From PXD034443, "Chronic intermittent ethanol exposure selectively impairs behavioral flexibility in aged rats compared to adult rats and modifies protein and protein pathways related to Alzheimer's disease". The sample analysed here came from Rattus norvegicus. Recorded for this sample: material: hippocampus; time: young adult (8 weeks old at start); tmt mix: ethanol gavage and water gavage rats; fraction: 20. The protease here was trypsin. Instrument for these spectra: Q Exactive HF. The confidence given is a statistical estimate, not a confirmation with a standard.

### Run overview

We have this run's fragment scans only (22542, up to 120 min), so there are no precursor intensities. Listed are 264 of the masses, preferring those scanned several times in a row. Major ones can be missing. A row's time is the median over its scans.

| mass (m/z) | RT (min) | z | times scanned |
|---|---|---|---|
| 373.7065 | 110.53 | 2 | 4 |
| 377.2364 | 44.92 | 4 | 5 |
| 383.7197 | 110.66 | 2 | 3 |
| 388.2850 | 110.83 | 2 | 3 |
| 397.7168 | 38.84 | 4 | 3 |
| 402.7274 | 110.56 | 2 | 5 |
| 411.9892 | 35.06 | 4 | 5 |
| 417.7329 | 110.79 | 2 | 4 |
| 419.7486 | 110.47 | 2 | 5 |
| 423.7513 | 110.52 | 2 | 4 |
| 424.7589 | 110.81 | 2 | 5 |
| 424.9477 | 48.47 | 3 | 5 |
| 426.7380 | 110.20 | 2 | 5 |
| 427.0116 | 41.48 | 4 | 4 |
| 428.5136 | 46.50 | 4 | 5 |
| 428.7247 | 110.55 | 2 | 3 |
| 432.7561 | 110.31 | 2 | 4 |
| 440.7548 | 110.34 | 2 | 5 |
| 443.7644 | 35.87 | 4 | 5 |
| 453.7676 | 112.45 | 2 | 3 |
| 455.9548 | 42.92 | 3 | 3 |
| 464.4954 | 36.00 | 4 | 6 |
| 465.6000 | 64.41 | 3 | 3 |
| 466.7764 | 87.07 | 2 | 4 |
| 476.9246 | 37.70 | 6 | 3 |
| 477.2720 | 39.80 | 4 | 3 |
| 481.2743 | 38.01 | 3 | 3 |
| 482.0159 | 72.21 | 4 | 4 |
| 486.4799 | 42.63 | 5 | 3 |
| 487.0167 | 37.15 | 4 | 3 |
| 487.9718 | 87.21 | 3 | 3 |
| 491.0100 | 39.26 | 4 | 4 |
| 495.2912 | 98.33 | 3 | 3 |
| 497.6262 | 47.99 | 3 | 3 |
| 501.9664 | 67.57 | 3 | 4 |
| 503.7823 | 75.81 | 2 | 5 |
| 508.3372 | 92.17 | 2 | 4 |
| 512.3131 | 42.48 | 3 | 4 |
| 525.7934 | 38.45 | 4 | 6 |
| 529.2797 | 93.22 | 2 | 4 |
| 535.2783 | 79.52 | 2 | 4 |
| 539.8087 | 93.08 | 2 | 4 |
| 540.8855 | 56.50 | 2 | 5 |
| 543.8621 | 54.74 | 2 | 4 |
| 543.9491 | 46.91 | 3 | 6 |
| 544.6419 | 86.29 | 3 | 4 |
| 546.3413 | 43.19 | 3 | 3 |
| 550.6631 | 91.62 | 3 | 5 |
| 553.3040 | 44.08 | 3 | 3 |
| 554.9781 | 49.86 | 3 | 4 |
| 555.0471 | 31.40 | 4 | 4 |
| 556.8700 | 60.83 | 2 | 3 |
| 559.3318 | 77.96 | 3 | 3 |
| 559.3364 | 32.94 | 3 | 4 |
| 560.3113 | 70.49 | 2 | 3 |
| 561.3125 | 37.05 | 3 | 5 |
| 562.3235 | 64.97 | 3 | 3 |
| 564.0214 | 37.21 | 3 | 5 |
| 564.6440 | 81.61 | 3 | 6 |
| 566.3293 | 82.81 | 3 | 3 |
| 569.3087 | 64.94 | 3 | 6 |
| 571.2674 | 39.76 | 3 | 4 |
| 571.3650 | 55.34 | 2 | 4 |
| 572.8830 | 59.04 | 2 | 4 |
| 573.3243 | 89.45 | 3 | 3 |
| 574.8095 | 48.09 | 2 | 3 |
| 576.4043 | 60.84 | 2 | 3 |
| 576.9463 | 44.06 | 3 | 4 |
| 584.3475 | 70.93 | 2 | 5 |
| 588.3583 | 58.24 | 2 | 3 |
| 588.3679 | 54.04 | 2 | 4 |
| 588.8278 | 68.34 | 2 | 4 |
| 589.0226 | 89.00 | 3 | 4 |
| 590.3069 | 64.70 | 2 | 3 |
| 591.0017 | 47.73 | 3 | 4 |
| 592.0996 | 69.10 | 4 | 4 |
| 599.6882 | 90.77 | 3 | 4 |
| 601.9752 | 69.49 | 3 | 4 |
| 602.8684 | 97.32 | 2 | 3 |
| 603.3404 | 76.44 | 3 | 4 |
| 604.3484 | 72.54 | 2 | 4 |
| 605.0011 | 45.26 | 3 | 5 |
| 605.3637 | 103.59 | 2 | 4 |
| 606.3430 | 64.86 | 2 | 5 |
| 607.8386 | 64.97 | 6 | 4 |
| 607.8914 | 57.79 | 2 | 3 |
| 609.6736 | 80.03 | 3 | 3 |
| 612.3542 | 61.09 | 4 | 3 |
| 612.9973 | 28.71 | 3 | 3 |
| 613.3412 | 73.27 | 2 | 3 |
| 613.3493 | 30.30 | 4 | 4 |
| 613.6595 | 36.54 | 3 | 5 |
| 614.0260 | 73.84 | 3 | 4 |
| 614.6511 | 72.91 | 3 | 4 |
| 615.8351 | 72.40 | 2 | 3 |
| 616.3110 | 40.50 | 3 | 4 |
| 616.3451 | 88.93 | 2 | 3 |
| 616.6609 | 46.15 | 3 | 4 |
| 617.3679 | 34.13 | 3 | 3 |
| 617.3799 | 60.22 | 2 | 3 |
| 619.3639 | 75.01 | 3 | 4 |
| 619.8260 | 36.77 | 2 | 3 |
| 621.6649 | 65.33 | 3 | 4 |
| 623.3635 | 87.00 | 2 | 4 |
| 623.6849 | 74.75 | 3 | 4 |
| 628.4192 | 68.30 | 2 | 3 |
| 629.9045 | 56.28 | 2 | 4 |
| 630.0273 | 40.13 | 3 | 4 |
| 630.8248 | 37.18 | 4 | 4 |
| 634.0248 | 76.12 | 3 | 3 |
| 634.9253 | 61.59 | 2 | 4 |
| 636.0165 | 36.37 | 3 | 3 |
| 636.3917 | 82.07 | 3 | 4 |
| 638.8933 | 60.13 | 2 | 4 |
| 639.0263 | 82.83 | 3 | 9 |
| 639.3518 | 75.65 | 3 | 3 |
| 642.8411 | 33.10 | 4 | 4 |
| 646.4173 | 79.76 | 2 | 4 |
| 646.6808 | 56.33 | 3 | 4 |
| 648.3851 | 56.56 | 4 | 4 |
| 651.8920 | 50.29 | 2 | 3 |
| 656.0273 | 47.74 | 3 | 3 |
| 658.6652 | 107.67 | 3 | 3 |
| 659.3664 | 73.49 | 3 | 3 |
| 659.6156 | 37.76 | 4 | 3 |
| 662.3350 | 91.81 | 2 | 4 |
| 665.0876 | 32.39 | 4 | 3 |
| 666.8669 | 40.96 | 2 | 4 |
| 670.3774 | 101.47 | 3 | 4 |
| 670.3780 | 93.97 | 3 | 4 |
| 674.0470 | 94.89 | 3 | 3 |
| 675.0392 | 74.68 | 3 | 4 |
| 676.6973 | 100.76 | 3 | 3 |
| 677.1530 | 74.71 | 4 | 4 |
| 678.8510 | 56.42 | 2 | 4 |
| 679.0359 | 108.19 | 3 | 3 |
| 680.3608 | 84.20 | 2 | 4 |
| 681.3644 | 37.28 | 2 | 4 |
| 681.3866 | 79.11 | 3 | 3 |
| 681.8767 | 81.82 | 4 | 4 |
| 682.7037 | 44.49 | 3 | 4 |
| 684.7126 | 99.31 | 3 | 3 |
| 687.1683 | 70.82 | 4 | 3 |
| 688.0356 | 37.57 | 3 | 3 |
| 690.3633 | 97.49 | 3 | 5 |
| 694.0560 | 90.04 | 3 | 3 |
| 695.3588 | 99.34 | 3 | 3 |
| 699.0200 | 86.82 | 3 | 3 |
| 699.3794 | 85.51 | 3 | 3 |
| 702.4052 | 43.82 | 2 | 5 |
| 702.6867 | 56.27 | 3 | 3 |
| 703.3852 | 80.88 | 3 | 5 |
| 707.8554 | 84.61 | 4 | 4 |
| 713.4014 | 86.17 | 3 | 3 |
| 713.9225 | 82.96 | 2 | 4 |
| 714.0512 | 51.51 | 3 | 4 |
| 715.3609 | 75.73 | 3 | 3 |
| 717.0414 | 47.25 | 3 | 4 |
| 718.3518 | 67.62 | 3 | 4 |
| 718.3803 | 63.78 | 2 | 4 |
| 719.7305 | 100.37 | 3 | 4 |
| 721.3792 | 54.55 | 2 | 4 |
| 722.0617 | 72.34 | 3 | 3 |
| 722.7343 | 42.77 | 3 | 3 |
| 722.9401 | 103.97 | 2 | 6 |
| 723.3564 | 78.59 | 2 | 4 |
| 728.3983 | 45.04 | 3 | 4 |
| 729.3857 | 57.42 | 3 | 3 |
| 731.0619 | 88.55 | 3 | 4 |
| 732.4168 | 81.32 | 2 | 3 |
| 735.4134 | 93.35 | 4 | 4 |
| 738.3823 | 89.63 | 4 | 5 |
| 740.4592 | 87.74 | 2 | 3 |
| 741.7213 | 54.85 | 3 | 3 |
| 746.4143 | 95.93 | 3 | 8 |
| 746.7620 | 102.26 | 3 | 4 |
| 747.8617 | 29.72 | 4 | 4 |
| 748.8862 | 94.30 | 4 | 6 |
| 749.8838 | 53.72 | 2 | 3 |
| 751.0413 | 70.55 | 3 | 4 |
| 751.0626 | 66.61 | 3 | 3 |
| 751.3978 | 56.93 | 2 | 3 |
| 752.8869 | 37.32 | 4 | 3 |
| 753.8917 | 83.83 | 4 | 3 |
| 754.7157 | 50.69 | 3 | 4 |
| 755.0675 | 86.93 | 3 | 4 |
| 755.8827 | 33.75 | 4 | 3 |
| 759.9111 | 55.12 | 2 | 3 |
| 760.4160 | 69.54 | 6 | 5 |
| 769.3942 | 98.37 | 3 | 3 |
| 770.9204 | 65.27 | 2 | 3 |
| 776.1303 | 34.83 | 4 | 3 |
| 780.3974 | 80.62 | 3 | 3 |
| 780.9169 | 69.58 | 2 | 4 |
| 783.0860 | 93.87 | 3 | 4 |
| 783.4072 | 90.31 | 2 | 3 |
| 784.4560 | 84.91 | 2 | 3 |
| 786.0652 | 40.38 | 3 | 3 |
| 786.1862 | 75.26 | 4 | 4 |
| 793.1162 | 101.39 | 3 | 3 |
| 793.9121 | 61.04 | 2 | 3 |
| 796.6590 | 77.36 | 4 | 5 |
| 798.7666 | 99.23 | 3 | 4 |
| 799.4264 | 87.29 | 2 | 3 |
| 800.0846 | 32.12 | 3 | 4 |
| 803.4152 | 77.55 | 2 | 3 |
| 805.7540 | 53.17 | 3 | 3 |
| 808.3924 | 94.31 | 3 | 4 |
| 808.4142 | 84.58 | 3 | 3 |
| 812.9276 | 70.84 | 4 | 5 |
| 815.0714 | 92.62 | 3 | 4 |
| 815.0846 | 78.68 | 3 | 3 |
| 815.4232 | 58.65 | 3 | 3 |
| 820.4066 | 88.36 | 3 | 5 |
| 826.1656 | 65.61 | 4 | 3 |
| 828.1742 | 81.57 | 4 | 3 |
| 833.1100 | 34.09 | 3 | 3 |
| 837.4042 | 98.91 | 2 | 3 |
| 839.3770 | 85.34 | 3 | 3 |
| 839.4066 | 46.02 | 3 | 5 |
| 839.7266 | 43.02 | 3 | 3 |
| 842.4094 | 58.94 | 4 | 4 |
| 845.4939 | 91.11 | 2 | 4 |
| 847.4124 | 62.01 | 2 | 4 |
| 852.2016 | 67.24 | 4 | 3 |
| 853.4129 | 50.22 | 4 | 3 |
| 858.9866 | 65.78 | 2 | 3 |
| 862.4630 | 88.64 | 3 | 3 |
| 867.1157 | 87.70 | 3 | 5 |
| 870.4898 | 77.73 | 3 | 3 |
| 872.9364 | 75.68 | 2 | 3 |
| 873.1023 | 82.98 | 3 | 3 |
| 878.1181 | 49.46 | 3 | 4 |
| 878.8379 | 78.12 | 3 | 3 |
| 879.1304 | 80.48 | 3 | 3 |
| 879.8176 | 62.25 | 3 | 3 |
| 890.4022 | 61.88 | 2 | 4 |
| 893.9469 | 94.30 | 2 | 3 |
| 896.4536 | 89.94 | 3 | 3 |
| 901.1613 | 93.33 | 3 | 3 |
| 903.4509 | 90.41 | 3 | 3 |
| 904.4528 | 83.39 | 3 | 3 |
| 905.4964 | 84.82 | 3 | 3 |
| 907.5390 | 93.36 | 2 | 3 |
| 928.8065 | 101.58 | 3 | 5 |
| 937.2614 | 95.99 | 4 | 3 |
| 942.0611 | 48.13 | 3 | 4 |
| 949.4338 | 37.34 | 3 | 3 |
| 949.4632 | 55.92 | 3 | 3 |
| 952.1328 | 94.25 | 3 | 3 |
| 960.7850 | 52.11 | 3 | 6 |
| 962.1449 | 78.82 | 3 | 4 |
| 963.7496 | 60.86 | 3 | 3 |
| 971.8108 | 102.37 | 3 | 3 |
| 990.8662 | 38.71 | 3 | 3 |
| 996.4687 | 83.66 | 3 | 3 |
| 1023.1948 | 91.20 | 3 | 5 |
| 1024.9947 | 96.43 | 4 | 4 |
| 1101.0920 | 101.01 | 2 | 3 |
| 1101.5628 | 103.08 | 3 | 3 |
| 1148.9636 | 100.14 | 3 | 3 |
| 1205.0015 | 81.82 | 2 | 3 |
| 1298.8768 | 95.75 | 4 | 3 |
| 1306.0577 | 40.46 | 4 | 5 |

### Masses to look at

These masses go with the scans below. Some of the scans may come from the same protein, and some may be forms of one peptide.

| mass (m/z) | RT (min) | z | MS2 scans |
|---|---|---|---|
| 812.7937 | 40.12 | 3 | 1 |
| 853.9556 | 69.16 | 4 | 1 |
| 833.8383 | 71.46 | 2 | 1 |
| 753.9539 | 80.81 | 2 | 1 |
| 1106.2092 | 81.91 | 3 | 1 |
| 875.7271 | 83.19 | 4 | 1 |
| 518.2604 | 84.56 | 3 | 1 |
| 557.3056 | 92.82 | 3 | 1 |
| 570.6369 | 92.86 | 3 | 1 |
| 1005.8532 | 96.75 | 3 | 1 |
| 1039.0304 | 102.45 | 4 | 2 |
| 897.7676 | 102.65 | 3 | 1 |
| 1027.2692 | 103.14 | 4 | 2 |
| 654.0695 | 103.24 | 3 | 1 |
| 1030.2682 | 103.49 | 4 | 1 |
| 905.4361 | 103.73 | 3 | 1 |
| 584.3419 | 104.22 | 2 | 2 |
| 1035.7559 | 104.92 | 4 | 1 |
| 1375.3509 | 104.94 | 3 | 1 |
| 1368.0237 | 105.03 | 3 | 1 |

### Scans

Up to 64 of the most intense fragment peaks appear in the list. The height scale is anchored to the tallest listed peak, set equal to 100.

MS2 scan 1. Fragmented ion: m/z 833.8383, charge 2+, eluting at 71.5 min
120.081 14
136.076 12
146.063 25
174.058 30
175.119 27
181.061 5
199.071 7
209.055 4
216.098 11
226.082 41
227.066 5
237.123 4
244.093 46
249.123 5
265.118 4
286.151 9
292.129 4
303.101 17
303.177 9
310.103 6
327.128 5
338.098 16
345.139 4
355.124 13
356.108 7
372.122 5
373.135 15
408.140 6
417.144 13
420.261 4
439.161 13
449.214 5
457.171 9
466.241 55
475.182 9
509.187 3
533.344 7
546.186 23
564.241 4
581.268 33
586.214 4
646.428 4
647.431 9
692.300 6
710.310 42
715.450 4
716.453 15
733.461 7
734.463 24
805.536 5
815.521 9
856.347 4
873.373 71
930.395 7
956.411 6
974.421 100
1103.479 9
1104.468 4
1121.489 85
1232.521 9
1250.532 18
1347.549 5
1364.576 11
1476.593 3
Proposed sequence: [Acetyl]-MENEFTYEDYQR
Probability: 99%
Labelled peaks:
m/z 120.08: imm F
m/z 136.08: imm Y
m/z 146.06: a1
m/z 174.06: b1
m/z 175.12: y1
m/z 216.10: internal EN-CO
m/z 226.08: internal EN-H2O
m/z 237.12: internal TY-CO
m/z 244.09: internal EN
m/z 249.12: internal FT
m/z 265.12: internal TY
m/z 286.15: y2-NH3
m/z 292.13: internal YQ
m/z 303.10: b2
m/z 303.18: y2
m/z 355.12: internal ENE-H2O
m/z 373.14: internal ENE
m/z 408.14: internal YED
m/z 417.14: b3
m/z 449.21: y3-NH3
m/z 466.24: y3
m/z 509.19: internal TYED
m/z 546.19: b4
m/z 564.24: y4-NH3
m/z 581.27: y4
m/z 692.30: y5-H2O
m/z 710.31: y5
m/z 856.35: y6-NH3
m/z 873.37: y6
m/z 956.41: y7-H2O
m/z 974.42: y7
m/z 1103.48: y8-H2O
m/z 1104.47: y8-NH3
m/z 1121.49: y8
m/z 1232.52: y9-H2O
m/z 1250.53: y9
m/z 1347.55: y10-NH3
m/z 1364.58: y10
m/z 1476.59: y11-NH3

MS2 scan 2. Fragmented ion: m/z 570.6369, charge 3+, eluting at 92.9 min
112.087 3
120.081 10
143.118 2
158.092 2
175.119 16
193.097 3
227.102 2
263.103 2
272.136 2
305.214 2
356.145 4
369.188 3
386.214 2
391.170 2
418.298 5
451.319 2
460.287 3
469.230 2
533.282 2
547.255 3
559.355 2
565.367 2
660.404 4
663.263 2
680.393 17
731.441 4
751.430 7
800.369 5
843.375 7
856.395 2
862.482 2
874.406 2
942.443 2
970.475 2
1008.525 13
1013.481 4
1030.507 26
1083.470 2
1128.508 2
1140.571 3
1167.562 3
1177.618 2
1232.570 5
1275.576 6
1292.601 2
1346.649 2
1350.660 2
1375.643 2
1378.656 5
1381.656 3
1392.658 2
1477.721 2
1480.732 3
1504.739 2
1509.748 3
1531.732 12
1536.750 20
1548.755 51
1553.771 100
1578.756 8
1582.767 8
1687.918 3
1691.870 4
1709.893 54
Proposed sequence: no confident match

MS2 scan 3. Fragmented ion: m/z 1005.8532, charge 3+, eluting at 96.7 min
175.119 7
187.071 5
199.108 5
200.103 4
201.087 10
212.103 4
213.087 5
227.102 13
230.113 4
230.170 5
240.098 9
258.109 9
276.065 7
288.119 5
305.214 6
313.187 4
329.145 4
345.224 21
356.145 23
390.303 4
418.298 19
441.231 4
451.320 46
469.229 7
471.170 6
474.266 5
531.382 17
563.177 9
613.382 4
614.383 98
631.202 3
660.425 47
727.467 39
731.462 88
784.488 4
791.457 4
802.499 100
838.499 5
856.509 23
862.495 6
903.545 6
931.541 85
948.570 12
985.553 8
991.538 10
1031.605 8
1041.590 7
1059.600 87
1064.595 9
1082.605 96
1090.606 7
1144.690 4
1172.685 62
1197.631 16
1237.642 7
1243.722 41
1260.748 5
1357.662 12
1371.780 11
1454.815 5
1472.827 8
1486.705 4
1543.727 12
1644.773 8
Proposed sequence: [TMTpro]-LLEAAEQLAQTGEC[Carbamidomethyl]DPEEIYK[TMTpro]
Probability: 99%
Labelled peaks:
m/z 187.07: internal GE
m/z 199.11: internal PE-CO
m/z 200.10: internal AQ
m/z 201.09: internal EA
m/z 212.10: internal QT-H2O
m/z 213.09: internal DP
m/z 227.10: internal PE
m/z 230.11: internal QT
m/z 240.10: internal EQ-H2O
m/z 258.11: internal EQ
m/z 276.07: internal C[Carbamidomethyl]D
m/z 288.12: internal TGE
m/z 305.21: intact tag
m/z 313.19: internal QLA
m/z 329.15: internal AEQ
m/z 356.15: internal PEE
m/z 390.30: a1
m/z 418.30: b1
m/z 451.32: y1
m/z 469.23: internal PEEI
m/z 471.17: internal DPEE
m/z 531.38: b2
m/z 614.38: y2
m/z 660.43: b3
m/z 727.47: y3
m/z 731.46: b4
m/z 784.49: b5-H2O
m/z 802.50: b5
m/z 838.50: y4-H2O
m/z 856.51: y4
m/z 903.55: a6
m/z 931.54: b6
m/z 985.55: y5
m/z 1031.61: a7
m/z 1041.59: b7-H2O
m/z 1059.60: b7
m/z 1064.60: y6-H2O
m/z 1082.61: y6
m/z 1144.69: a8
m/z 1172.69: b8
m/z 1197.63: y7
m/z 1243.72: b9
m/z 1357.66: y8
m/z 1371.78: b10
m/z 1454.82: b11-H2O
m/z 1472.83: b11
m/z 1486.71: y9
m/z 1543.73: y10
m/z 1644.77: y11

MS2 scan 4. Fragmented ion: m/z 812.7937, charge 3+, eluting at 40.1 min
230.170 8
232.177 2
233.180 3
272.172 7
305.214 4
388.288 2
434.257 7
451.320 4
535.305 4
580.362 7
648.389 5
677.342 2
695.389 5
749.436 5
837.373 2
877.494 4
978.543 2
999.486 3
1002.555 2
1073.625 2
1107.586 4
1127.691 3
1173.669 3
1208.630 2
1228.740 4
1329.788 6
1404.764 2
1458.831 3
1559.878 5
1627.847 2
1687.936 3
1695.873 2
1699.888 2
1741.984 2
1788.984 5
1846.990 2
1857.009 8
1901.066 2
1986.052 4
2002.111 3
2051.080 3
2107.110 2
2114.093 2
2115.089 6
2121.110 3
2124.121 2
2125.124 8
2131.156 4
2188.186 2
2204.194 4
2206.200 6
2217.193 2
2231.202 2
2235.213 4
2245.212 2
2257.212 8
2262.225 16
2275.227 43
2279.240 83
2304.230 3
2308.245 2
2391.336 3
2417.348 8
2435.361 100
Proposed sequence: [TMTpro]-ETLTQTETTK[TMTpro]DEK[TMTpro]
Probability: 99%
Labelled peaks:
m/z 305.21: intact tag
m/z 434.26: b1
m/z 451.32: y1
m/z 535.31: b2
m/z 580.36: y2
m/z 648.39: b3
m/z 695.39: y3
m/z 749.44: b4
m/z 877.49: b5
m/z 978.54: b6
m/z 1107.59: b7
m/z 1127.69: y4
m/z 1208.63: b8
m/z 1228.74: y5
m/z 1329.79: y6
m/z 1458.83: y7
m/z 1559.88: y8
m/z 1687.94: y9
m/z 1741.98: b10
m/z 1788.98: y10
m/z 1857.01: b11
m/z 1986.05: b12

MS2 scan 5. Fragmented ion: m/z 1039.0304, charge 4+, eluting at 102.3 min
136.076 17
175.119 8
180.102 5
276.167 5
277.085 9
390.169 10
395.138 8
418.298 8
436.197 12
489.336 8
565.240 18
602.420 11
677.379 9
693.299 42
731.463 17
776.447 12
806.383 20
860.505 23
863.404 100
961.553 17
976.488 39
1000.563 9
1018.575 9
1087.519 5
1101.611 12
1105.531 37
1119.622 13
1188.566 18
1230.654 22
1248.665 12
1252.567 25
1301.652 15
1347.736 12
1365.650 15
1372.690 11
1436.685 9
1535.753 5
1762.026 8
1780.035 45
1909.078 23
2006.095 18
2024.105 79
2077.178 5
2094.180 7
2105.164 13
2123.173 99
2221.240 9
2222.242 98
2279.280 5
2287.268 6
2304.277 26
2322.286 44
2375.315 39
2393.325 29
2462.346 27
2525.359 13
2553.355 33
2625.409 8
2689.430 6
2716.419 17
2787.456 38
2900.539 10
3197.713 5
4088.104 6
Proposed sequence: [TMTpro]-LALEETGTEVK[TMTpro]EDVVTAC[Carbamidomethyl]YALM[Oxidation]ELGIQEC[Carbamidomethyl]TR
Probability: 99%
Labelled peaks:
m/z 136.08: imm Y
m/z 175.12: y1
m/z 276.17: y2
m/z 277.09: internal M[Oxidation]E
m/z 390.17: internal LM[Oxidation]E
m/z 395.14: internal AC[Carbamidomethyl]Y
m/z 418.30: b1
m/z 436.20: y3
m/z 489.34: b2
m/z 565.24: y4
m/z 602.42: b3
m/z 677.38: internal K[TMTpro]ED
m/z 693.30: y5
m/z 731.46: b4
m/z 776.45: internal VK[TMTpro]ED
m/z 806.38: y6
m/z 860.51: b5
m/z 863.40: y7
m/z 961.55: b6
m/z 976.49: y8
m/z 1000.56: b7-H2O
m/z 1018.58: b7
m/z 1087.52: y9-H2O
m/z 1101.61: b8-H2O
m/z 1105.53: y9
m/z 1119.62: b8
m/z 1188.57: y10-CH4SO
m/z 1230.65: b9-H2O
m/z 1248.67: b9
m/z 1252.57: y10
m/z 1301.65: y11-CH4SO
m/z 1347.74: b10
m/z 1365.65: y11
m/z 1372.69: y12-CH4SO
m/z 1436.69: y12
m/z 1535.75: y13-CH4SO
m/z 1762.03: b11-H2O
m/z 1780.04: b11
m/z 1909.08: b12
m/z 2006.10: b13-H2O
m/z 2024.11: b13
m/z 2105.16: b14-H2O
m/z 2123.17: b14
m/z 2222.24: b15

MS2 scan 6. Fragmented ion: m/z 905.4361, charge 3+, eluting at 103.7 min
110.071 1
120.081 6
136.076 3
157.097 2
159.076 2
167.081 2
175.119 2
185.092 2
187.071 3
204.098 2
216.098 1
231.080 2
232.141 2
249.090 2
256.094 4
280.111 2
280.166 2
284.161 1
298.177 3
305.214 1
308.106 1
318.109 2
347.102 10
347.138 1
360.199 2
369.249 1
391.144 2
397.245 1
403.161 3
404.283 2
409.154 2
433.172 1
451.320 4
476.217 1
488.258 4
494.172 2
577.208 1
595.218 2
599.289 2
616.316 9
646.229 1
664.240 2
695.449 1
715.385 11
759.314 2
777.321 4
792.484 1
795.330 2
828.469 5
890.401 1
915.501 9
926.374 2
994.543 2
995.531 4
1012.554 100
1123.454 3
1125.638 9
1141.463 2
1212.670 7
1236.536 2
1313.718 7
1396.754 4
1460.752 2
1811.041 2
Proposed sequence: DAC[Carbamidomethyl]FTSLMNTLM[Oxidation]TSLPSLVQQQGR
Probability: 99%
Labelled peaks:
m/z 120.08: imm F
m/z 157.10: internal PS-CO
m/z 159.08: a2
m/z 167.08: internal PS-H2O
m/z 175.12: y1
m/z 185.09: internal PS
m/z 187.07: b2
m/z 216.10: internal NT
m/z 231.08: internal M[Oxidation]T-H2O
m/z 232.14: y2
m/z 249.09: internal M[Oxidation]T
m/z 280.11: internal C[Carbamidomethyl]F-CO
m/z 280.17: internal SLP-H2O
m/z 298.18: internal SLP
m/z 308.11: internal C[Carbamidomethyl]F
m/z 347.10: b3
m/z 347.14: internal MNT
m/z 360.20: y3
m/z 391.14: internal C[Carbamidomethyl]FT-H2O
m/z 397.25: internal PSLV
m/z 409.15: internal C[Carbamidomethyl]FT
m/z 476.22: internal NTLM[Oxidation]
m/z 488.26: y4
m/z 494.17: b4
m/z 577.21: b5-H2O
m/z 595.22: b5
m/z 599.29: y5-NH3
m/z 616.32: y5
m/z 664.24: b6-H2O
m/z 715.39: y6
m/z 777.32: b7-H2O
m/z 795.33: b7
m/z 828.47: y7
m/z 915.50: y8
m/z 926.37: b8
m/z 994.54: y9-H2O
m/z 995.53: y9-NH3
m/z 1012.55: y9
m/z 1123.45: b10-H2O
m/z 1125.64: y10
m/z 1141.46: b10
m/z 1212.67: y11
m/z 1236.54: b11-H2O
m/z 1313.72: y12
m/z 1396.75: y13-CH4SO
m/z 1460.75: y13

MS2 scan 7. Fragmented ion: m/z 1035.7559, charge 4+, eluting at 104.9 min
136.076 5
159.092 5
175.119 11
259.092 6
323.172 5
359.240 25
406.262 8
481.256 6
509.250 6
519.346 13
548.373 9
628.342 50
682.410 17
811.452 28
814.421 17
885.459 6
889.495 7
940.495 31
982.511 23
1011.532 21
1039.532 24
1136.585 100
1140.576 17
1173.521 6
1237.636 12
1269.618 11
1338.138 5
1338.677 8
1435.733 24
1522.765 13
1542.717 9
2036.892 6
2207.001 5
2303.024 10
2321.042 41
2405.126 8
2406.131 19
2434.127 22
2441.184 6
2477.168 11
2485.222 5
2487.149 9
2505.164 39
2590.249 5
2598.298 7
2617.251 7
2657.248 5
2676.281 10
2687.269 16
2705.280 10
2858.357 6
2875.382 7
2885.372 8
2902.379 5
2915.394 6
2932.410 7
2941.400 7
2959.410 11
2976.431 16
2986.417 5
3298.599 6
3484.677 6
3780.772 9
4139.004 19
Proposed sequence: no peptide assigned

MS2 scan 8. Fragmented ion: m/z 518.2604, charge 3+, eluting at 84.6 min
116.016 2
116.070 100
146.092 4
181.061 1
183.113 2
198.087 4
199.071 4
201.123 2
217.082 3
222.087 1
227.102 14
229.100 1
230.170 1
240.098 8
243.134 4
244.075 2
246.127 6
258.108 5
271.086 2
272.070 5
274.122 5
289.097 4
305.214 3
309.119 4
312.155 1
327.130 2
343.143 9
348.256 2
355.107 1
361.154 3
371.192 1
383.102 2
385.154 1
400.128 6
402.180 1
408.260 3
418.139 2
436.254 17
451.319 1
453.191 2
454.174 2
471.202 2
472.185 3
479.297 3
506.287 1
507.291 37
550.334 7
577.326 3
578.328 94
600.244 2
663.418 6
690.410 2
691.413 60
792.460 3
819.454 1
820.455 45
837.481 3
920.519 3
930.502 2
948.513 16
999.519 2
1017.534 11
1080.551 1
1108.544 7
Proposed sequence: [TMTpro]-MAALEQC[Carbamidomethyl]LSEP
Probability: 99%
Labelled peaks:
m/z 116.07: y1
m/z 183.11: internal LS-H2O
m/z 199.07: internal SE-H2O
m/z 201.12: internal LS
m/z 217.08: internal SE
m/z 227.10: y2-H2O
m/z 240.10: internal EQ-H2O
m/z 243.13: internal LE
m/z 246.13: internal C[Carbamidomethyl]L-CO
m/z 258.11: internal EQ
m/z 274.12: internal C[Carbamidomethyl]L
m/z 289.10: internal QC[Carbamidomethyl]
m/z 305.21: intact tag
m/z 343.14: internal C[Carbamidomethyl]LS-H2O
m/z 361.15: internal C[Carbamidomethyl]LS
m/z 371.19: internal LEQ
m/z 400.13: internal EQC[Carbamidomethyl]-H2O
m/z 402.18: internal QC[Carbamidomethyl]L
m/z 408.26: a1
m/z 418.14: internal EQC[Carbamidomethyl]
m/z 436.25: b1
m/z 479.30: a2
m/z 507.29: b2
m/z 550.33: a3
m/z 578.33: b3
m/z 663.42: a4
m/z 691.41: b4
m/z 792.46: a5
m/z 820.46: b5
m/z 920.52: a6
m/z 930.50: b6-H2O
m/z 948.51: b6
m/z 1080.55: a7
m/z 1108.54: b7

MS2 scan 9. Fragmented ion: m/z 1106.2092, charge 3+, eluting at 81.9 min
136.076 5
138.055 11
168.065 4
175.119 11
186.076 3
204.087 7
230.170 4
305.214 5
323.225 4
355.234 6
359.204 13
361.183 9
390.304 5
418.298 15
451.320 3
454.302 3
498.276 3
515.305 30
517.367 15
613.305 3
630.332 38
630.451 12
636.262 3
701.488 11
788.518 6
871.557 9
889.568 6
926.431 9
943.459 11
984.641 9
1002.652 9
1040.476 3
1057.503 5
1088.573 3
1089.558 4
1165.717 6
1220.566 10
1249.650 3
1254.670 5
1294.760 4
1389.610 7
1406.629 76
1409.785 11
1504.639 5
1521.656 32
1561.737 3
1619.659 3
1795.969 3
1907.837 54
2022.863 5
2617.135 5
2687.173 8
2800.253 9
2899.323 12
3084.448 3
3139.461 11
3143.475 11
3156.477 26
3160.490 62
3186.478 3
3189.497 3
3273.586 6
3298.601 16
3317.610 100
Proposed sequence: [TMTpro]-LVIASTLYEDGTLDDGEYNPTDDRPSR
Probability: 99%
Labelled peaks:
m/z 136.08: imm Y
m/z 175.12: y1
m/z 305.21: intact tag
m/z 359.20: y3
m/z 390.30: a1
m/z 418.30: b1
m/z 498.28: y4-NH3
m/z 515.31: y4
m/z 517.37: b2
m/z 613.31: y5-NH3
m/z 630.33: y5
m/z 630.45: b3
m/z 701.49: b4
m/z 788.52: b5
m/z 871.56: b6-H2O
m/z 889.57: b6
m/z 926.43: y8-NH3
m/z 943.46: y8
m/z 984.64: b7-H2O
m/z 1002.65: b7
m/z 1040.48: y9-NH3
m/z 1057.50: y9
m/z 1165.72: b8
m/z 1220.57: y10
m/z 1294.76: b9
m/z 1389.61: y12-NH3
m/z 1406.63: y12
m/z 1409.79: b10
m/z 1504.64: y13-NH3
m/z 1521.66: y13
m/z 1619.66: y14-NH3
m/z 1795.97: b14
m/z 1907.84: y17
m/z 2022.86: y18
m/z 2687.17: y24
m/z 2800.25: y25
m/z 2899.32: y26

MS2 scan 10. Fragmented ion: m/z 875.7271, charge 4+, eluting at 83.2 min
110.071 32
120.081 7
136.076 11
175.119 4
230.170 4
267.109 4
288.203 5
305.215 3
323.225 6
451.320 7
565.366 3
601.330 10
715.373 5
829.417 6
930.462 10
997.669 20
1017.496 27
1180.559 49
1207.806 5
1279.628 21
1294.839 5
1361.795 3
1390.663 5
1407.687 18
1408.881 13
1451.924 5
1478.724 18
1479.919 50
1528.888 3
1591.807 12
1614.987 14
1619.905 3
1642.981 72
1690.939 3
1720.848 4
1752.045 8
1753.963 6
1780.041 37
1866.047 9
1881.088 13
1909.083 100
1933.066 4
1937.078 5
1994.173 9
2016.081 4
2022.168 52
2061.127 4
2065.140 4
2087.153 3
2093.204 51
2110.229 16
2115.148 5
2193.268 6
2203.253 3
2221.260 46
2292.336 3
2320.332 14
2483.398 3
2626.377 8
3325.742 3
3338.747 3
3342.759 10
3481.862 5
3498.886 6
Proposed sequence: [TMTpro]-FIK[TMTpro]PLSNAYHELAQVYSTNNPSELR
Probability: 99%
Labelled peaks:
m/z 110.07: imm H
m/z 120.08: imm F
m/z 136.08: imm Y
m/z 175.12: y1
m/z 267.11: internal HE
m/z 288.20: y2
m/z 305.22: intact tag
m/z 565.37: b2
m/z 601.33: y5
m/z 715.37: y6
m/z 829.42: y7
m/z 930.46: y8
m/z 997.67: b3
m/z 1017.50: y9
m/z 1180.56: y10
m/z 1207.81: b5
m/z 1279.63: y11
m/z 1294.84: b6
m/z 1390.66: y12-NH3
m/z 1407.69: y12
m/z 1408.88: b7
m/z 1451.92: a8
m/z 1478.72: y13
m/z 1479.92: b8
m/z 1591.81: y14
m/z 1614.99: a9
m/z 1642.98: b9
m/z 1720.85: y15
m/z 1752.05: a10
m/z 1780.04: b10
m/z 1881.09: a11
m/z 1909.08: b11
m/z 1994.17: a12
m/z 2022.17: b12
m/z 2093.20: b13
m/z 2193.27: a14
m/z 2203.25: b14-H2O
m/z 2221.26: b14
m/z 2292.34: a15
m/z 2320.33: b15
m/z 2483.40: b16

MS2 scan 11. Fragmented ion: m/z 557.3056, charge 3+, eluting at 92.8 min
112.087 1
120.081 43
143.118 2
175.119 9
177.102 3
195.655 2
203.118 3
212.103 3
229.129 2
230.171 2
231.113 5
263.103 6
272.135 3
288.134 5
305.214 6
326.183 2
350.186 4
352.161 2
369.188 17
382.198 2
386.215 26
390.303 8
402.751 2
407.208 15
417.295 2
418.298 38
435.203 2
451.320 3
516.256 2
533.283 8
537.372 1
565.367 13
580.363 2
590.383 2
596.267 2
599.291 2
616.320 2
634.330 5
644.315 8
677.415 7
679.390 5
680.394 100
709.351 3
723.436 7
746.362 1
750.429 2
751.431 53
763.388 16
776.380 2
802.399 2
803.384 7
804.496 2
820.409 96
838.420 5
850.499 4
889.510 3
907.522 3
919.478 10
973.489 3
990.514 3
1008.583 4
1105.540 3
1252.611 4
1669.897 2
Proposed sequence: [TMTpro]-IFDAVGFT[Dehydrated]FPNR
Probability: 85%
Other possibilities: something unlisted (15%)
Labelled peaks:
m/z 112.09: imm R-NH3
m/z 120.08: imm F
m/z 175.12: y1
m/z 203.12: internal FT[Dehydrated]-CO
m/z 212.10: internal PN
m/z 231.11: internal FT[Dehydrated]
m/z 263.10: internal FD
m/z 272.14: y2-NH3
m/z 288.13: internal GFT[Dehydrated]
m/z 305.21: intact tag
m/z 369.19: y3-NH3
m/z 382.20: y6++
m/z 386.22: y3
m/z 390.30: a1
m/z 418.30: b1
m/z 435.20: internal GFT[Dehydrated]F
m/z 516.26: y4-NH3
m/z 533.28: y4
m/z 537.37: a2
m/z 565.37: b2
m/z 599.29: y5-NH3
m/z 616.32: y5
m/z 680.39: b3
m/z 723.44: a4
m/z 746.36: y6-NH3
m/z 751.43: b4
m/z 763.39: y6
m/z 802.40: y7-H2O
m/z 803.38: y7-NH3
m/z 820.41: y7
m/z 850.50: b5
m/z 889.51: b6-H2O
m/z 907.52: b6
m/z 919.48: y8
m/z 973.49: y9-NH3
m/z 990.51: y9
m/z 1105.54: y10
m/z 1252.61: y11
m/z 1669.90: prec

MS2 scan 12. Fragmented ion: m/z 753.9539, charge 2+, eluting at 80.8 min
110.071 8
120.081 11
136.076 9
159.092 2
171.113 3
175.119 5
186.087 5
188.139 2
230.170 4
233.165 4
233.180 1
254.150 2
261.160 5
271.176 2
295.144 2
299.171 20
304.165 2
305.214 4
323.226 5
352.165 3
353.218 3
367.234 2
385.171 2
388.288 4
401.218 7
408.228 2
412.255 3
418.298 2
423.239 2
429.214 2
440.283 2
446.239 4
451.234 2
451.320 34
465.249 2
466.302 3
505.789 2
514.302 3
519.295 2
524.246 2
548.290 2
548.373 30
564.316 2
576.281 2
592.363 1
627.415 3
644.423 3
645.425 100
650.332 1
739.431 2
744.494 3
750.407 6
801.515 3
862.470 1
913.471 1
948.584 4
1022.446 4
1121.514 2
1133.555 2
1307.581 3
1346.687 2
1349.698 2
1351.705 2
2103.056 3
Proposed sequence: unidentified

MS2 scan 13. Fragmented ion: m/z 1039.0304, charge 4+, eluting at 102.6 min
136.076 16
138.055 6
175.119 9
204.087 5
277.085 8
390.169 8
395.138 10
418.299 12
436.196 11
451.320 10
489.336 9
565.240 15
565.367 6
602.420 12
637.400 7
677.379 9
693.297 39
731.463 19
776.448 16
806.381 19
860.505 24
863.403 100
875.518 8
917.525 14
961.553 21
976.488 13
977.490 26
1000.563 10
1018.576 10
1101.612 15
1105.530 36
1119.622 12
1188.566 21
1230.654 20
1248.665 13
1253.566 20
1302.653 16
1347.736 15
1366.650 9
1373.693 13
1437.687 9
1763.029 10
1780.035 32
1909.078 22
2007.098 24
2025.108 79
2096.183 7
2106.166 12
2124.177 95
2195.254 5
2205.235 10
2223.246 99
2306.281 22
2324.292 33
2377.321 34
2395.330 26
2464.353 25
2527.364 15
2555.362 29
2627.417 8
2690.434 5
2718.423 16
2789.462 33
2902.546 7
Same precursor as scan 5 and at about the same time. Recurring here: scan 5's y1, y3, y4, y5, y6, y7, y8 and y9.
Proposed sequence: [TMTpro]-LALEETGTEVK[TMTpro]EDVVTAC[Carbamidomethyl]YALM[Oxidation]ELGIQEC[Carbamidomethyl]TR
Probability: 99%
Labelled peaks:
m/z 136.08: imm Y
m/z 175.12: y1
m/z 277.09: internal M[Oxidation]E
m/z 390.17: internal LM[Oxidation]E
m/z 395.14: internal AC[Carbamidomethyl]Y
m/z 418.30: b1
m/z 436.20: y3
m/z 489.34: b2
m/z 565.24: y4
m/z 602.42: b3
m/z 677.38: internal K[TMTpro]ED
m/z 693.30: y5
m/z 731.46: b4
m/z 776.45: internal VK[TMTpro]ED
m/z 806.38: y6
m/z 860.51: b5
m/z 863.40: y7
m/z 961.55: b6
m/z 976.49: y8
m/z 1000.56: b7-H2O
m/z 1018.58: b7
m/z 1101.61: b8-H2O
m/z 1105.53: y9
m/z 1119.62: b8
m/z 1188.57: y10-CH4SO
m/z 1230.65: b9-H2O
m/z 1248.67: b9
m/z 1347.74: b10
m/z 1780.04: b11
m/z 1909.08: b12
m/z 2306.28: b16-NH3

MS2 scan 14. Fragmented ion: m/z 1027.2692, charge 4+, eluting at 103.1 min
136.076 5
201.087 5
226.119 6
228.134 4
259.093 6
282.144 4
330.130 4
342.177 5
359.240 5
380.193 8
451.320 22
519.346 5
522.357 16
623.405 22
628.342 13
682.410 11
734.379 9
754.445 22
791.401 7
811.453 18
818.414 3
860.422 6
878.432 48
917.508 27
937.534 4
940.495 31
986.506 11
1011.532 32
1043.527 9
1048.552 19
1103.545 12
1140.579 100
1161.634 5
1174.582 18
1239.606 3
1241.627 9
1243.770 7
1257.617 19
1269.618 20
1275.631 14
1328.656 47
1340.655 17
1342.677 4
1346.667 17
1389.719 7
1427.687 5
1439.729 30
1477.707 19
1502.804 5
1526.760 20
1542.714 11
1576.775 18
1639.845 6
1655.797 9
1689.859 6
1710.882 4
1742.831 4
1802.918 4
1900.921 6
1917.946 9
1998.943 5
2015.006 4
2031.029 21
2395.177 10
Proposed sequence: [TMTpro]-TLYEEAEEASDISQQVANLAISPTTPGPAW[Trp->Kynurenin]PGDALR
Probability: 90%
Labelled peaks:
m/z 136.08: imm Y
m/z 201.09: internal EA
m/z 226.12: internal GPA
m/z 228.13: internal QV
m/z 259.09: internal EE
m/z 330.13: internal EEA
m/z 359.24: y3
m/z 519.35: b2
m/z 628.34: y6
m/z 682.41: b3
m/z 811.45: b4
m/z 818.41: y7
m/z 940.50: b5
m/z 986.51: y9
m/z 1011.53: b6
m/z 1043.53: y10
m/z 1140.58: b7
m/z 1241.63: y12
m/z 1269.62: b8
m/z 1340.66: b9
m/z 1342.68: y13
m/z 1427.69: b10
m/z 1439.73: y14
m/z 1526.76: y15
m/z 1542.71: b11
m/z 1639.85: y16
m/z 1655.80: b12
m/z 1710.88: y17
m/z 1742.83: b13
m/z 1998.94: b15

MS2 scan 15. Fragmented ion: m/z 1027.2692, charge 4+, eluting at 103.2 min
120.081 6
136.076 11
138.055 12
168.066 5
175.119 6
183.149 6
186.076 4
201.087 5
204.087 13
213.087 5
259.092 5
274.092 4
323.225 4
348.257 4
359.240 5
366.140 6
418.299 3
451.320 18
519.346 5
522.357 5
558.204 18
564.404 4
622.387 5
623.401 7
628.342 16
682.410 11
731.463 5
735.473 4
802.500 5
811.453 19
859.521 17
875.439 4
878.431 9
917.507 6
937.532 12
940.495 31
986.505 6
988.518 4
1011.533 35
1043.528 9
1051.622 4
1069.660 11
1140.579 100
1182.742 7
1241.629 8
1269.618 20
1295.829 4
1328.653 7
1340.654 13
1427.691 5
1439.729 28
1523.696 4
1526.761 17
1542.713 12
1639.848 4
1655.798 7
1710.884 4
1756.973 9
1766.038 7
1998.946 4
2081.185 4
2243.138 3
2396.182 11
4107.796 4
Same precursor as scan 14 and at about the same time. Shared peaks include that scan's y6, y9, y10, y12, y14, y15, y16 and y17.
Proposed sequence: [TMTpro]-TLYEEAEEASDISQQVANLAISPTTPGPAW[Trp->Kynurenin]PGDALR
Probability: 85%
Other possibilities: something unlisted (15%)
Labelled peaks:
m/z 136.08: imm Y
m/z 175.12: y1
m/z 201.09: internal EA
m/z 259.09: internal EE
m/z 359.24: y3
m/z 519.35: b2
m/z 628.34: y6
m/z 682.41: b3
m/z 811.45: b4
m/z 940.50: b5
m/z 986.51: y9
m/z 1011.53: b6
m/z 1043.53: y10
m/z 1140.58: b7
m/z 1241.63: y12
m/z 1269.62: b8
m/z 1340.65: b9
m/z 1427.69: b10
m/z 1439.73: y14
m/z 1526.76: y15
m/z 1542.71: b11
m/z 1639.85: y16
m/z 1655.80: b12
m/z 1710.88: y17
m/z 1998.95: b15
m/z 2396.18: b19

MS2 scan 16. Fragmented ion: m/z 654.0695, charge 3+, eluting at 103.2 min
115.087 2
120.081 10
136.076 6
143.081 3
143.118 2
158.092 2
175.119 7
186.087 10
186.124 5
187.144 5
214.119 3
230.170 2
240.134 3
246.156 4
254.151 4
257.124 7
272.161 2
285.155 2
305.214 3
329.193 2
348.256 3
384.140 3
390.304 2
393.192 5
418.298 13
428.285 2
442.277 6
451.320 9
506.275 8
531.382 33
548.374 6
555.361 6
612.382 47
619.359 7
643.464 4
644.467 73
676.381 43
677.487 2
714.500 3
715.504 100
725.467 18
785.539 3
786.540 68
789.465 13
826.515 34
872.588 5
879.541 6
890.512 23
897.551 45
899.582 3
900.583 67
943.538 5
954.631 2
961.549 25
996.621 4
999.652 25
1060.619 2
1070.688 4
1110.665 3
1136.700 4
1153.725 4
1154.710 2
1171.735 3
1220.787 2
Proposed sequence: [TMTpro]-LLLAANVATLGLLM[Oxidation]AR
Probability: 99%
Labelled peaks:
m/z 115.09: internal AA-CO
m/z 143.08: internal AA
m/z 158.09: y1-NH3
m/z 175.12: y1
m/z 186.09: internal AN
m/z 186.12: internal NV-CO
m/z 214.12: internal NV
m/z 246.16: y2
m/z 254.15: internal VAT-H2O
m/z 257.12: internal AAN
m/z 272.16: internal VAT
m/z 285.16: internal ANV
m/z 305.21: intact tag
m/z 329.19: y3-CH4SO
m/z 390.30: a1
m/z 393.19: y3
m/z 418.30: b1
m/z 442.28: y4-CH4SO
m/z 506.28: y4
m/z 531.38: b2
m/z 555.36: y5-CH4SO
m/z 612.38: y6-CH4SO
m/z 619.36: y5
m/z 644.47: b3
m/z 676.38: y6
m/z 715.50: b4
m/z 725.47: y7-CH4SO
m/z 786.54: b5
m/z 789.47: y7
m/z 826.52: y8-CH4SO
m/z 872.59: a6
m/z 890.51: y8
m/z 897.55: y9-CH4SO
m/z 900.58: b6
m/z 943.54: y9-H2O
m/z 961.55: y9
m/z 996.62: y10-CH4SO
m/z 999.65: b7
m/z 1060.62: y10
m/z 1070.69: b8
m/z 1110.67: y11-CH4SO
m/z 1153.73: b9-H2O
m/z 1154.71: b9-NH3
m/z 1171.74: b9

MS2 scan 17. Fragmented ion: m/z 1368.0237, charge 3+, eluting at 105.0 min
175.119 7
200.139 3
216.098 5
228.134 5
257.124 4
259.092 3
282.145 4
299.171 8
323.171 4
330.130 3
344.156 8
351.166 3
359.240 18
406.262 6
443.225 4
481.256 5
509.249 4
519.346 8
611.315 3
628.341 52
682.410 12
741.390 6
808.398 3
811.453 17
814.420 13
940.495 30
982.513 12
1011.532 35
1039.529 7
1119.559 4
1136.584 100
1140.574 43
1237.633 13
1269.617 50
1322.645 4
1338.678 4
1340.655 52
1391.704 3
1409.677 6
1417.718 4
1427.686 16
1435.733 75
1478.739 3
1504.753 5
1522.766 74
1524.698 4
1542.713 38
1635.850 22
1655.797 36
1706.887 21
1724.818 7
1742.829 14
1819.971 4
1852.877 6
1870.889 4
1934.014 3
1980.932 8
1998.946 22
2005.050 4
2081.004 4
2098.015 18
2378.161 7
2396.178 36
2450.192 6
Compared with scan 14, the neutral mass is about 4.00 Da lighter. Recurring here: that scan's b9, b10, b11, b12, b13, b15, y3 and y6. Moved by the same mass: scan 14's y7 to 814.42, y9 to 982.51, y10 to 1039.53, y12 to 1237.63, y13 to 1338.68.
Proposed sequence: [TMTpro]-TLYEEAEEASDISQQVANLAISPTTPGPAWPGDALR
Probability: 99%
Labelled peaks:
m/z 175.12: y1
m/z 200.14: internal QV-CO
m/z 216.10: internal SQ
m/z 228.13: internal QV
m/z 257.12: internal QQ
m/z 259.09: internal EE
m/z 299.17: internal QVA
m/z 323.17: internal PGPA
m/z 330.13: internal EEA
m/z 344.16: internal SQQ
m/z 359.24: y3
m/z 406.26: b1
m/z 443.23: internal SQQV
m/z 509.25: internal PGPAW
m/z 519.35: b2
m/z 611.32: y6-NH3
m/z 628.34: y6
m/z 682.41: b3
m/z 811.45: b4
m/z 814.42: y7
m/z 940.50: b5
m/z 982.51: y9
m/z 1011.53: b6
m/z 1039.53: y10
m/z 1119.56: y11-NH3
m/z 1136.58: y11
m/z 1140.57: b7
m/z 1237.63: y12
m/z 1269.62: b8
m/z 1322.65: b9-H2O
m/z 1338.68: y13
m/z 1340.66: b9
m/z 1409.68: b10-H2O
m/z 1417.72: y14-H2O
m/z 1427.69: b10
m/z 1435.73: y14
m/z 1504.75: y15-H2O
m/z 1522.77: y15
m/z 1524.70: b11-H2O
m/z 1542.71: b11
m/z 1635.85: y16
m/z 1655.80: b12
m/z 1706.89: y17
m/z 1724.82: b13-H2O
m/z 1742.83: b13
m/z 1819.97: y18
m/z 1852.88: b14-H2O
m/z 1870.89: b14
m/z 1934.01: y19
m/z 1980.93: b15-H2O
m/z 1998.95: b15
m/z 2005.05: y20
m/z 2081.00: b16-NH3
m/z 2098.02: b16
m/z 2378.16: b19-H2O
m/z 2396.18: b19
m/z 2450.19: b20-NH3

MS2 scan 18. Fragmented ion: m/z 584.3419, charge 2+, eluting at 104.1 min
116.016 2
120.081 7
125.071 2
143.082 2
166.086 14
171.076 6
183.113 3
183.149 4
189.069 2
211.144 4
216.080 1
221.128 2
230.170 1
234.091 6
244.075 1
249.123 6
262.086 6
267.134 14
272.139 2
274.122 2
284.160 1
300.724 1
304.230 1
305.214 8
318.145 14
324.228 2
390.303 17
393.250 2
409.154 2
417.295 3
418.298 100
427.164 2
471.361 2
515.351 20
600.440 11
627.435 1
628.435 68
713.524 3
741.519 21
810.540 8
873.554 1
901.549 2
Proposed sequence: [TMTpro]-IPILC[Carbamidomethyl]TF
Probability: 99%
Labelled peaks:
m/z 120.08: imm F
m/z 166.09: y1
m/z 183.15: internal PI-CO
m/z 211.14: internal PI
m/z 234.09: internal C[Carbamidomethyl]T-CO
m/z 244.08: internal C[Carbamidomethyl]T-H2O
m/z 249.12: y2-H2O
m/z 262.09: internal C[Carbamidomethyl]T
m/z 267.13: y2
m/z 274.12: internal LC[Carbamidomethyl]
m/z 305.21: intact tag
m/z 324.23: internal PIL
m/z 390.30: a1
m/z 409.15: y3-H2O
m/z 418.30: b1
m/z 427.16: y3
m/z 515.35: b2
m/z 600.44: a3
m/z 628.44: b3
m/z 713.52: a4
m/z 741.52: b4
m/z 873.55: a5
m/z 901.55: b5

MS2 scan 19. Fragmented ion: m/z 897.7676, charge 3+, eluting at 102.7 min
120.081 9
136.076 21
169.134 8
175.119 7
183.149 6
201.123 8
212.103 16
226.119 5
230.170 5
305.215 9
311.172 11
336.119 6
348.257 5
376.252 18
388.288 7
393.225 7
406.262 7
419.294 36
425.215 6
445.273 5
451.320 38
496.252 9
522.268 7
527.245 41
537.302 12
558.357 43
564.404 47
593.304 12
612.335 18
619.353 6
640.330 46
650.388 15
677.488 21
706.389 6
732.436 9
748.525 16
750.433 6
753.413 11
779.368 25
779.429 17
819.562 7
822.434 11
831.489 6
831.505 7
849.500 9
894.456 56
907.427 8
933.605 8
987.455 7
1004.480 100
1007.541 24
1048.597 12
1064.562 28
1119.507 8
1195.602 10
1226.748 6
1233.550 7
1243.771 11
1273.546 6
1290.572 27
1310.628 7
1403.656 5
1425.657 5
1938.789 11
Proposed sequence: [TMTpro]-AC[Trioxidation]LISLGYDIGNDPQGEAEFAR
Probability: 90%
Labelled peaks:
m/z 120.08: imm F
m/z 136.08: imm Y
m/z 175.12: y1
m/z 201.12: internal IS
m/z 226.12: internal PQ
m/z 305.22: intact tag
m/z 336.12: internal GYD
m/z 348.26: a1
m/z 376.25: b1
m/z 393.23: y3
m/z 522.27: y4
m/z 527.25: b2
m/z 593.30: y5
m/z 612.34: a3
m/z 640.33: b3
m/z 753.41: b4
m/z 779.37: y7
m/z 822.43: b5-H2O
m/z 907.43: y8
m/z 987.46: y9-NH3
m/z 1004.48: y9
m/z 1119.51: y10
m/z 1233.55: y11
m/z 1273.55: y12-NH3
m/z 1290.57: y12
m/z 1403.66: y13

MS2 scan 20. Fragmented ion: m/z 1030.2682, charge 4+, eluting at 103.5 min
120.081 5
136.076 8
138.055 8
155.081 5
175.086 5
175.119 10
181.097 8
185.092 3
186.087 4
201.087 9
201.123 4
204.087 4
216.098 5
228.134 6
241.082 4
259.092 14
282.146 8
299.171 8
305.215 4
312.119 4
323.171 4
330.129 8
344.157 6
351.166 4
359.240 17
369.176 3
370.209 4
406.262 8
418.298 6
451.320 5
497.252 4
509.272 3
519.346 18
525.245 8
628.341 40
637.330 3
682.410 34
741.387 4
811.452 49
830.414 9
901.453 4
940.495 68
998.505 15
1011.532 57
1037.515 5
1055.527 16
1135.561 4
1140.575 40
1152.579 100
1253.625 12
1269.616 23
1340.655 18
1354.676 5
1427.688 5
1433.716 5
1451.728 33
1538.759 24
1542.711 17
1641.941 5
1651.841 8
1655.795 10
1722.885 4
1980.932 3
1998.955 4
Against scan 17, the neutral mass is about 15.99 Da heavier. Shared peaks include that scan's b9, b10, b11, b12, b15, y1, y3 and y6. Shifted by that mass: scan 17's y7 to 830.41, y9 to 998.51, y10 to 1055.53, y11 to 1152.58, y12 to 1253.63.
Proposed sequence: [TMTpro]-TLYEEAEEASDISQQVANLAISPTTPGPAW[Oxidation]PGDALR
Probability: 90%
Labelled peaks:
m/z 136.08: imm Y
m/z 155.08: internal PG
m/z 175.12: y1
m/z 185.09: internal SP
m/z 186.09: internal AN
m/z 201.09: internal EA
m/z 201.12: internal IS
m/z 216.10: internal SQ
m/z 228.13: internal QV
m/z 241.08: internal EE-H2O
m/z 259.09: internal EE
m/z 299.17: internal QVA
m/z 305.22: intact tag
m/z 312.12: internal EEA-H2O
m/z 323.17: internal PGPA
m/z 330.13: internal EEA
m/z 344.16: internal SQQ
m/z 359.24: y3
m/z 370.21: internal ANLA
m/z 406.26: b1
m/z 519.35: b2
m/z 525.25: internal PGPAW[Oxidation]
m/z 628.34: y6
m/z 682.41: b3
m/z 811.45: b4
m/z 830.41: y7
m/z 901.45: y8
m/z 940.50: b5
m/z 998.51: y9
m/z 1011.53: b6
m/z 1037.52: y10-H2O
m/z 1055.53: y10
m/z 1135.56: y11-NH3
m/z 1140.58: b7
m/z 1152.58: y11
m/z 1253.63: y12
m/z 1269.62: b8
m/z 1340.66: b9
m/z 1354.68: y13
m/z 1427.69: b10
m/z 1433.72: y14-H2O
m/z 1451.73: y14
m/z 1538.76: y15
m/z 1542.71: b11
m/z 1651.84: y16
m/z 1655.80: b12
m/z 1722.89: y17
m/z 1980.93: b15-H2O
m/z 1998.96: b15

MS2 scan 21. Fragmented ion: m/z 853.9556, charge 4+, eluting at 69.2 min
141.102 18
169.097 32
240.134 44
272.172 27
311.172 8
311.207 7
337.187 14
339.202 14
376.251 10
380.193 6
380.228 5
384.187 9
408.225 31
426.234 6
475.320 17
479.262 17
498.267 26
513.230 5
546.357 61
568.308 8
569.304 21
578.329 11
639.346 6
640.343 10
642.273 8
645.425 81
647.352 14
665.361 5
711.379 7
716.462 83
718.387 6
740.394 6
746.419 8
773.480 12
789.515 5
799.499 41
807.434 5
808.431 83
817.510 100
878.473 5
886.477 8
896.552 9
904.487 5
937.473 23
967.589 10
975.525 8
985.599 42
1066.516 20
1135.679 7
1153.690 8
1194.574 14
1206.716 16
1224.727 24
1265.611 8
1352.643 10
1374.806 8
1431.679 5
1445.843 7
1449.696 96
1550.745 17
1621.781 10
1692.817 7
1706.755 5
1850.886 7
Proposed sequence: [TMTpro]-AVAVATPAPAAPAAVSAAATPSAQEEPAAAPEPR
Probability: 99%
Labelled peaks:
m/z 141.10: internal PA-CO
m/z 169.10: internal PA
m/z 240.13: internal APA
m/z 272.17: y2
m/z 311.17: internal APAA
m/z 337.19: internal PAPA
m/z 339.20: internal PAAV
m/z 376.25: b1
m/z 384.19: y3-NH3
m/z 408.23: internal PAPAA
m/z 426.23: internal PAAVS
m/z 475.32: b2
m/z 479.26: internal PAAPAA
m/z 498.27: y4
m/z 513.23: internal PSAQE
m/z 546.36: b3
m/z 569.30: y5
m/z 640.34: y6
m/z 642.27: internal PSAQEE
m/z 645.43: b4
m/z 711.38: y7
m/z 716.46: b5
m/z 789.52: a6
m/z 799.50: b6-H2O
m/z 808.43: y8
m/z 817.51: b6
m/z 896.55: b7-H2O
m/z 937.47: y9
m/z 967.59: b8-H2O
m/z 985.60: b8
m/z 1066.52: y10
m/z 1135.68: b10-H2O
m/z 1153.69: b10
m/z 1194.57: y11
m/z 1206.72: b11-H2O
m/z 1224.73: b11
m/z 1265.61: y12
m/z 1352.64: y13
m/z 1374.81: b13-H2O
m/z 1431.68: y14-H2O
m/z 1445.84: b14-H2O
m/z 1449.70: y14
m/z 1550.75: y15
m/z 1621.78: y16
m/z 1692.82: y17
m/z 1850.89: y19

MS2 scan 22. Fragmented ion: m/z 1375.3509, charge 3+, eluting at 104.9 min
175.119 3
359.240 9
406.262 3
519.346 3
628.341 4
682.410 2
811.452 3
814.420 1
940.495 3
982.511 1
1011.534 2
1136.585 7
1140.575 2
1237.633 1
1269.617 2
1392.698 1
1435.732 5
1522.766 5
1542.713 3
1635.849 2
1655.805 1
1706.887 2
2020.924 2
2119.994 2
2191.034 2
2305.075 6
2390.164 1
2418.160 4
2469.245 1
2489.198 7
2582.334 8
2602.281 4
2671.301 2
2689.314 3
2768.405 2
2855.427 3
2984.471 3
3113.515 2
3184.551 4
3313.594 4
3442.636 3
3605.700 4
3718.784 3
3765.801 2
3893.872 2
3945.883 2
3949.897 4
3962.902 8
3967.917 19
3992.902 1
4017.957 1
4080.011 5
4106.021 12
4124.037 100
Proposed sequence: none found

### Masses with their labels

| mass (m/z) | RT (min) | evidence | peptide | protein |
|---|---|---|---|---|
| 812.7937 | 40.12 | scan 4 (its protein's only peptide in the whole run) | [TMTpro]-ETLTQTETTK[TMTpro]DEK[TMTpro] | Apbb1ip (rests on one peptide) |
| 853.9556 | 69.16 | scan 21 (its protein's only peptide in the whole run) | [TMTpro]-AVAVATPAPAAPAAVSAAATPSAQEEPAAAPEPR | Srrm1 (rests on one peptide) |
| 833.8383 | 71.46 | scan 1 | [Acetyl]-MENEFTYEDYQR | Pnp |
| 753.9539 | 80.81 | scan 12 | unknown | - |
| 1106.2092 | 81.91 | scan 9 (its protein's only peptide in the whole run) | [TMTpro]-LVIASTLYEDGTLDDGEYNPTDDRPSR | Polr2h (rests on one peptide) |
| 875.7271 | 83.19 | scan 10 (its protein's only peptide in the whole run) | [TMTpro]-FIK[TMTpro]PLSNAYHELAQVYSTNNPSELR | Cops3 (rests on one peptide) |
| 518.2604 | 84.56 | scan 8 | [TMTpro]-MAALEQC[Carbamidomethyl]LSEP | Ncdn |
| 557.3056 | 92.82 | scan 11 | [TMTpro]-IFDAVGFT[Dehydrated]FPNR | Ncdn |
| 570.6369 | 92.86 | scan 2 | unknown | - |
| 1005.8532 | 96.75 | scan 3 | [TMTpro]-LLEAAEQLAQTGEC[Carbamidomethyl]DPEEIYK[TMTpro] | Kalrn |
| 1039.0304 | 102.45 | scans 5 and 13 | [TMTpro]-LALEETGTEVK[TMTpro]EDVVTAC[Carbamidomethyl]YALM[Oxidation]ELGIQEC[Carbamidomethyl]TR | Ncdn |
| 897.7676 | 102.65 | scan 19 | [TMTpro]-AC[Trioxidation]LISLGYDIGNDPQGEAEFAR | Actn1 |
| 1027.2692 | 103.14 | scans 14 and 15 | [TMTpro]-TLYEEAEEASDISQQVANLAISPTTPGPAW[Trp->Kynurenin]PGDALR | Ncdn |
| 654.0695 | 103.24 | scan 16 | [TMTpro]-LLLAANVATLGLLM[Oxidation]AR | Ncdn |
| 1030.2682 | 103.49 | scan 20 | [TMTpro]-TLYEEAEEASDISQQVANLAISPTTPGPAW[Oxidation]PGDALR | Ncdn |
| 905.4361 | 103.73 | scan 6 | DAC[Carbamidomethyl]FTSLMNTLM[Oxidation]TSLPSLVQQQGR | Ncdn |
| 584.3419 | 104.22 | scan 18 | [TMTpro]-IPILC[Carbamidomethyl]TF | Ncdn |
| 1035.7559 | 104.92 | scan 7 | unknown | - |
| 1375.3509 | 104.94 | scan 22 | unknown | - |
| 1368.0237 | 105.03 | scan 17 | [TMTpro]-TLYEEAEEASDISQQVANLAISPTTPGPAWPGDALR | Ncdn |

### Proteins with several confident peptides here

- Scans 5, 6, 8, 11, 13, 14, 15, 16, 17, 18 and 20: 7 peptides of Neurochondrin (Ncdn, O35095). These scans cover residues 76-87, 130-136, 320-350, 427-462, 539-578 and 719-729 of its 729 residues.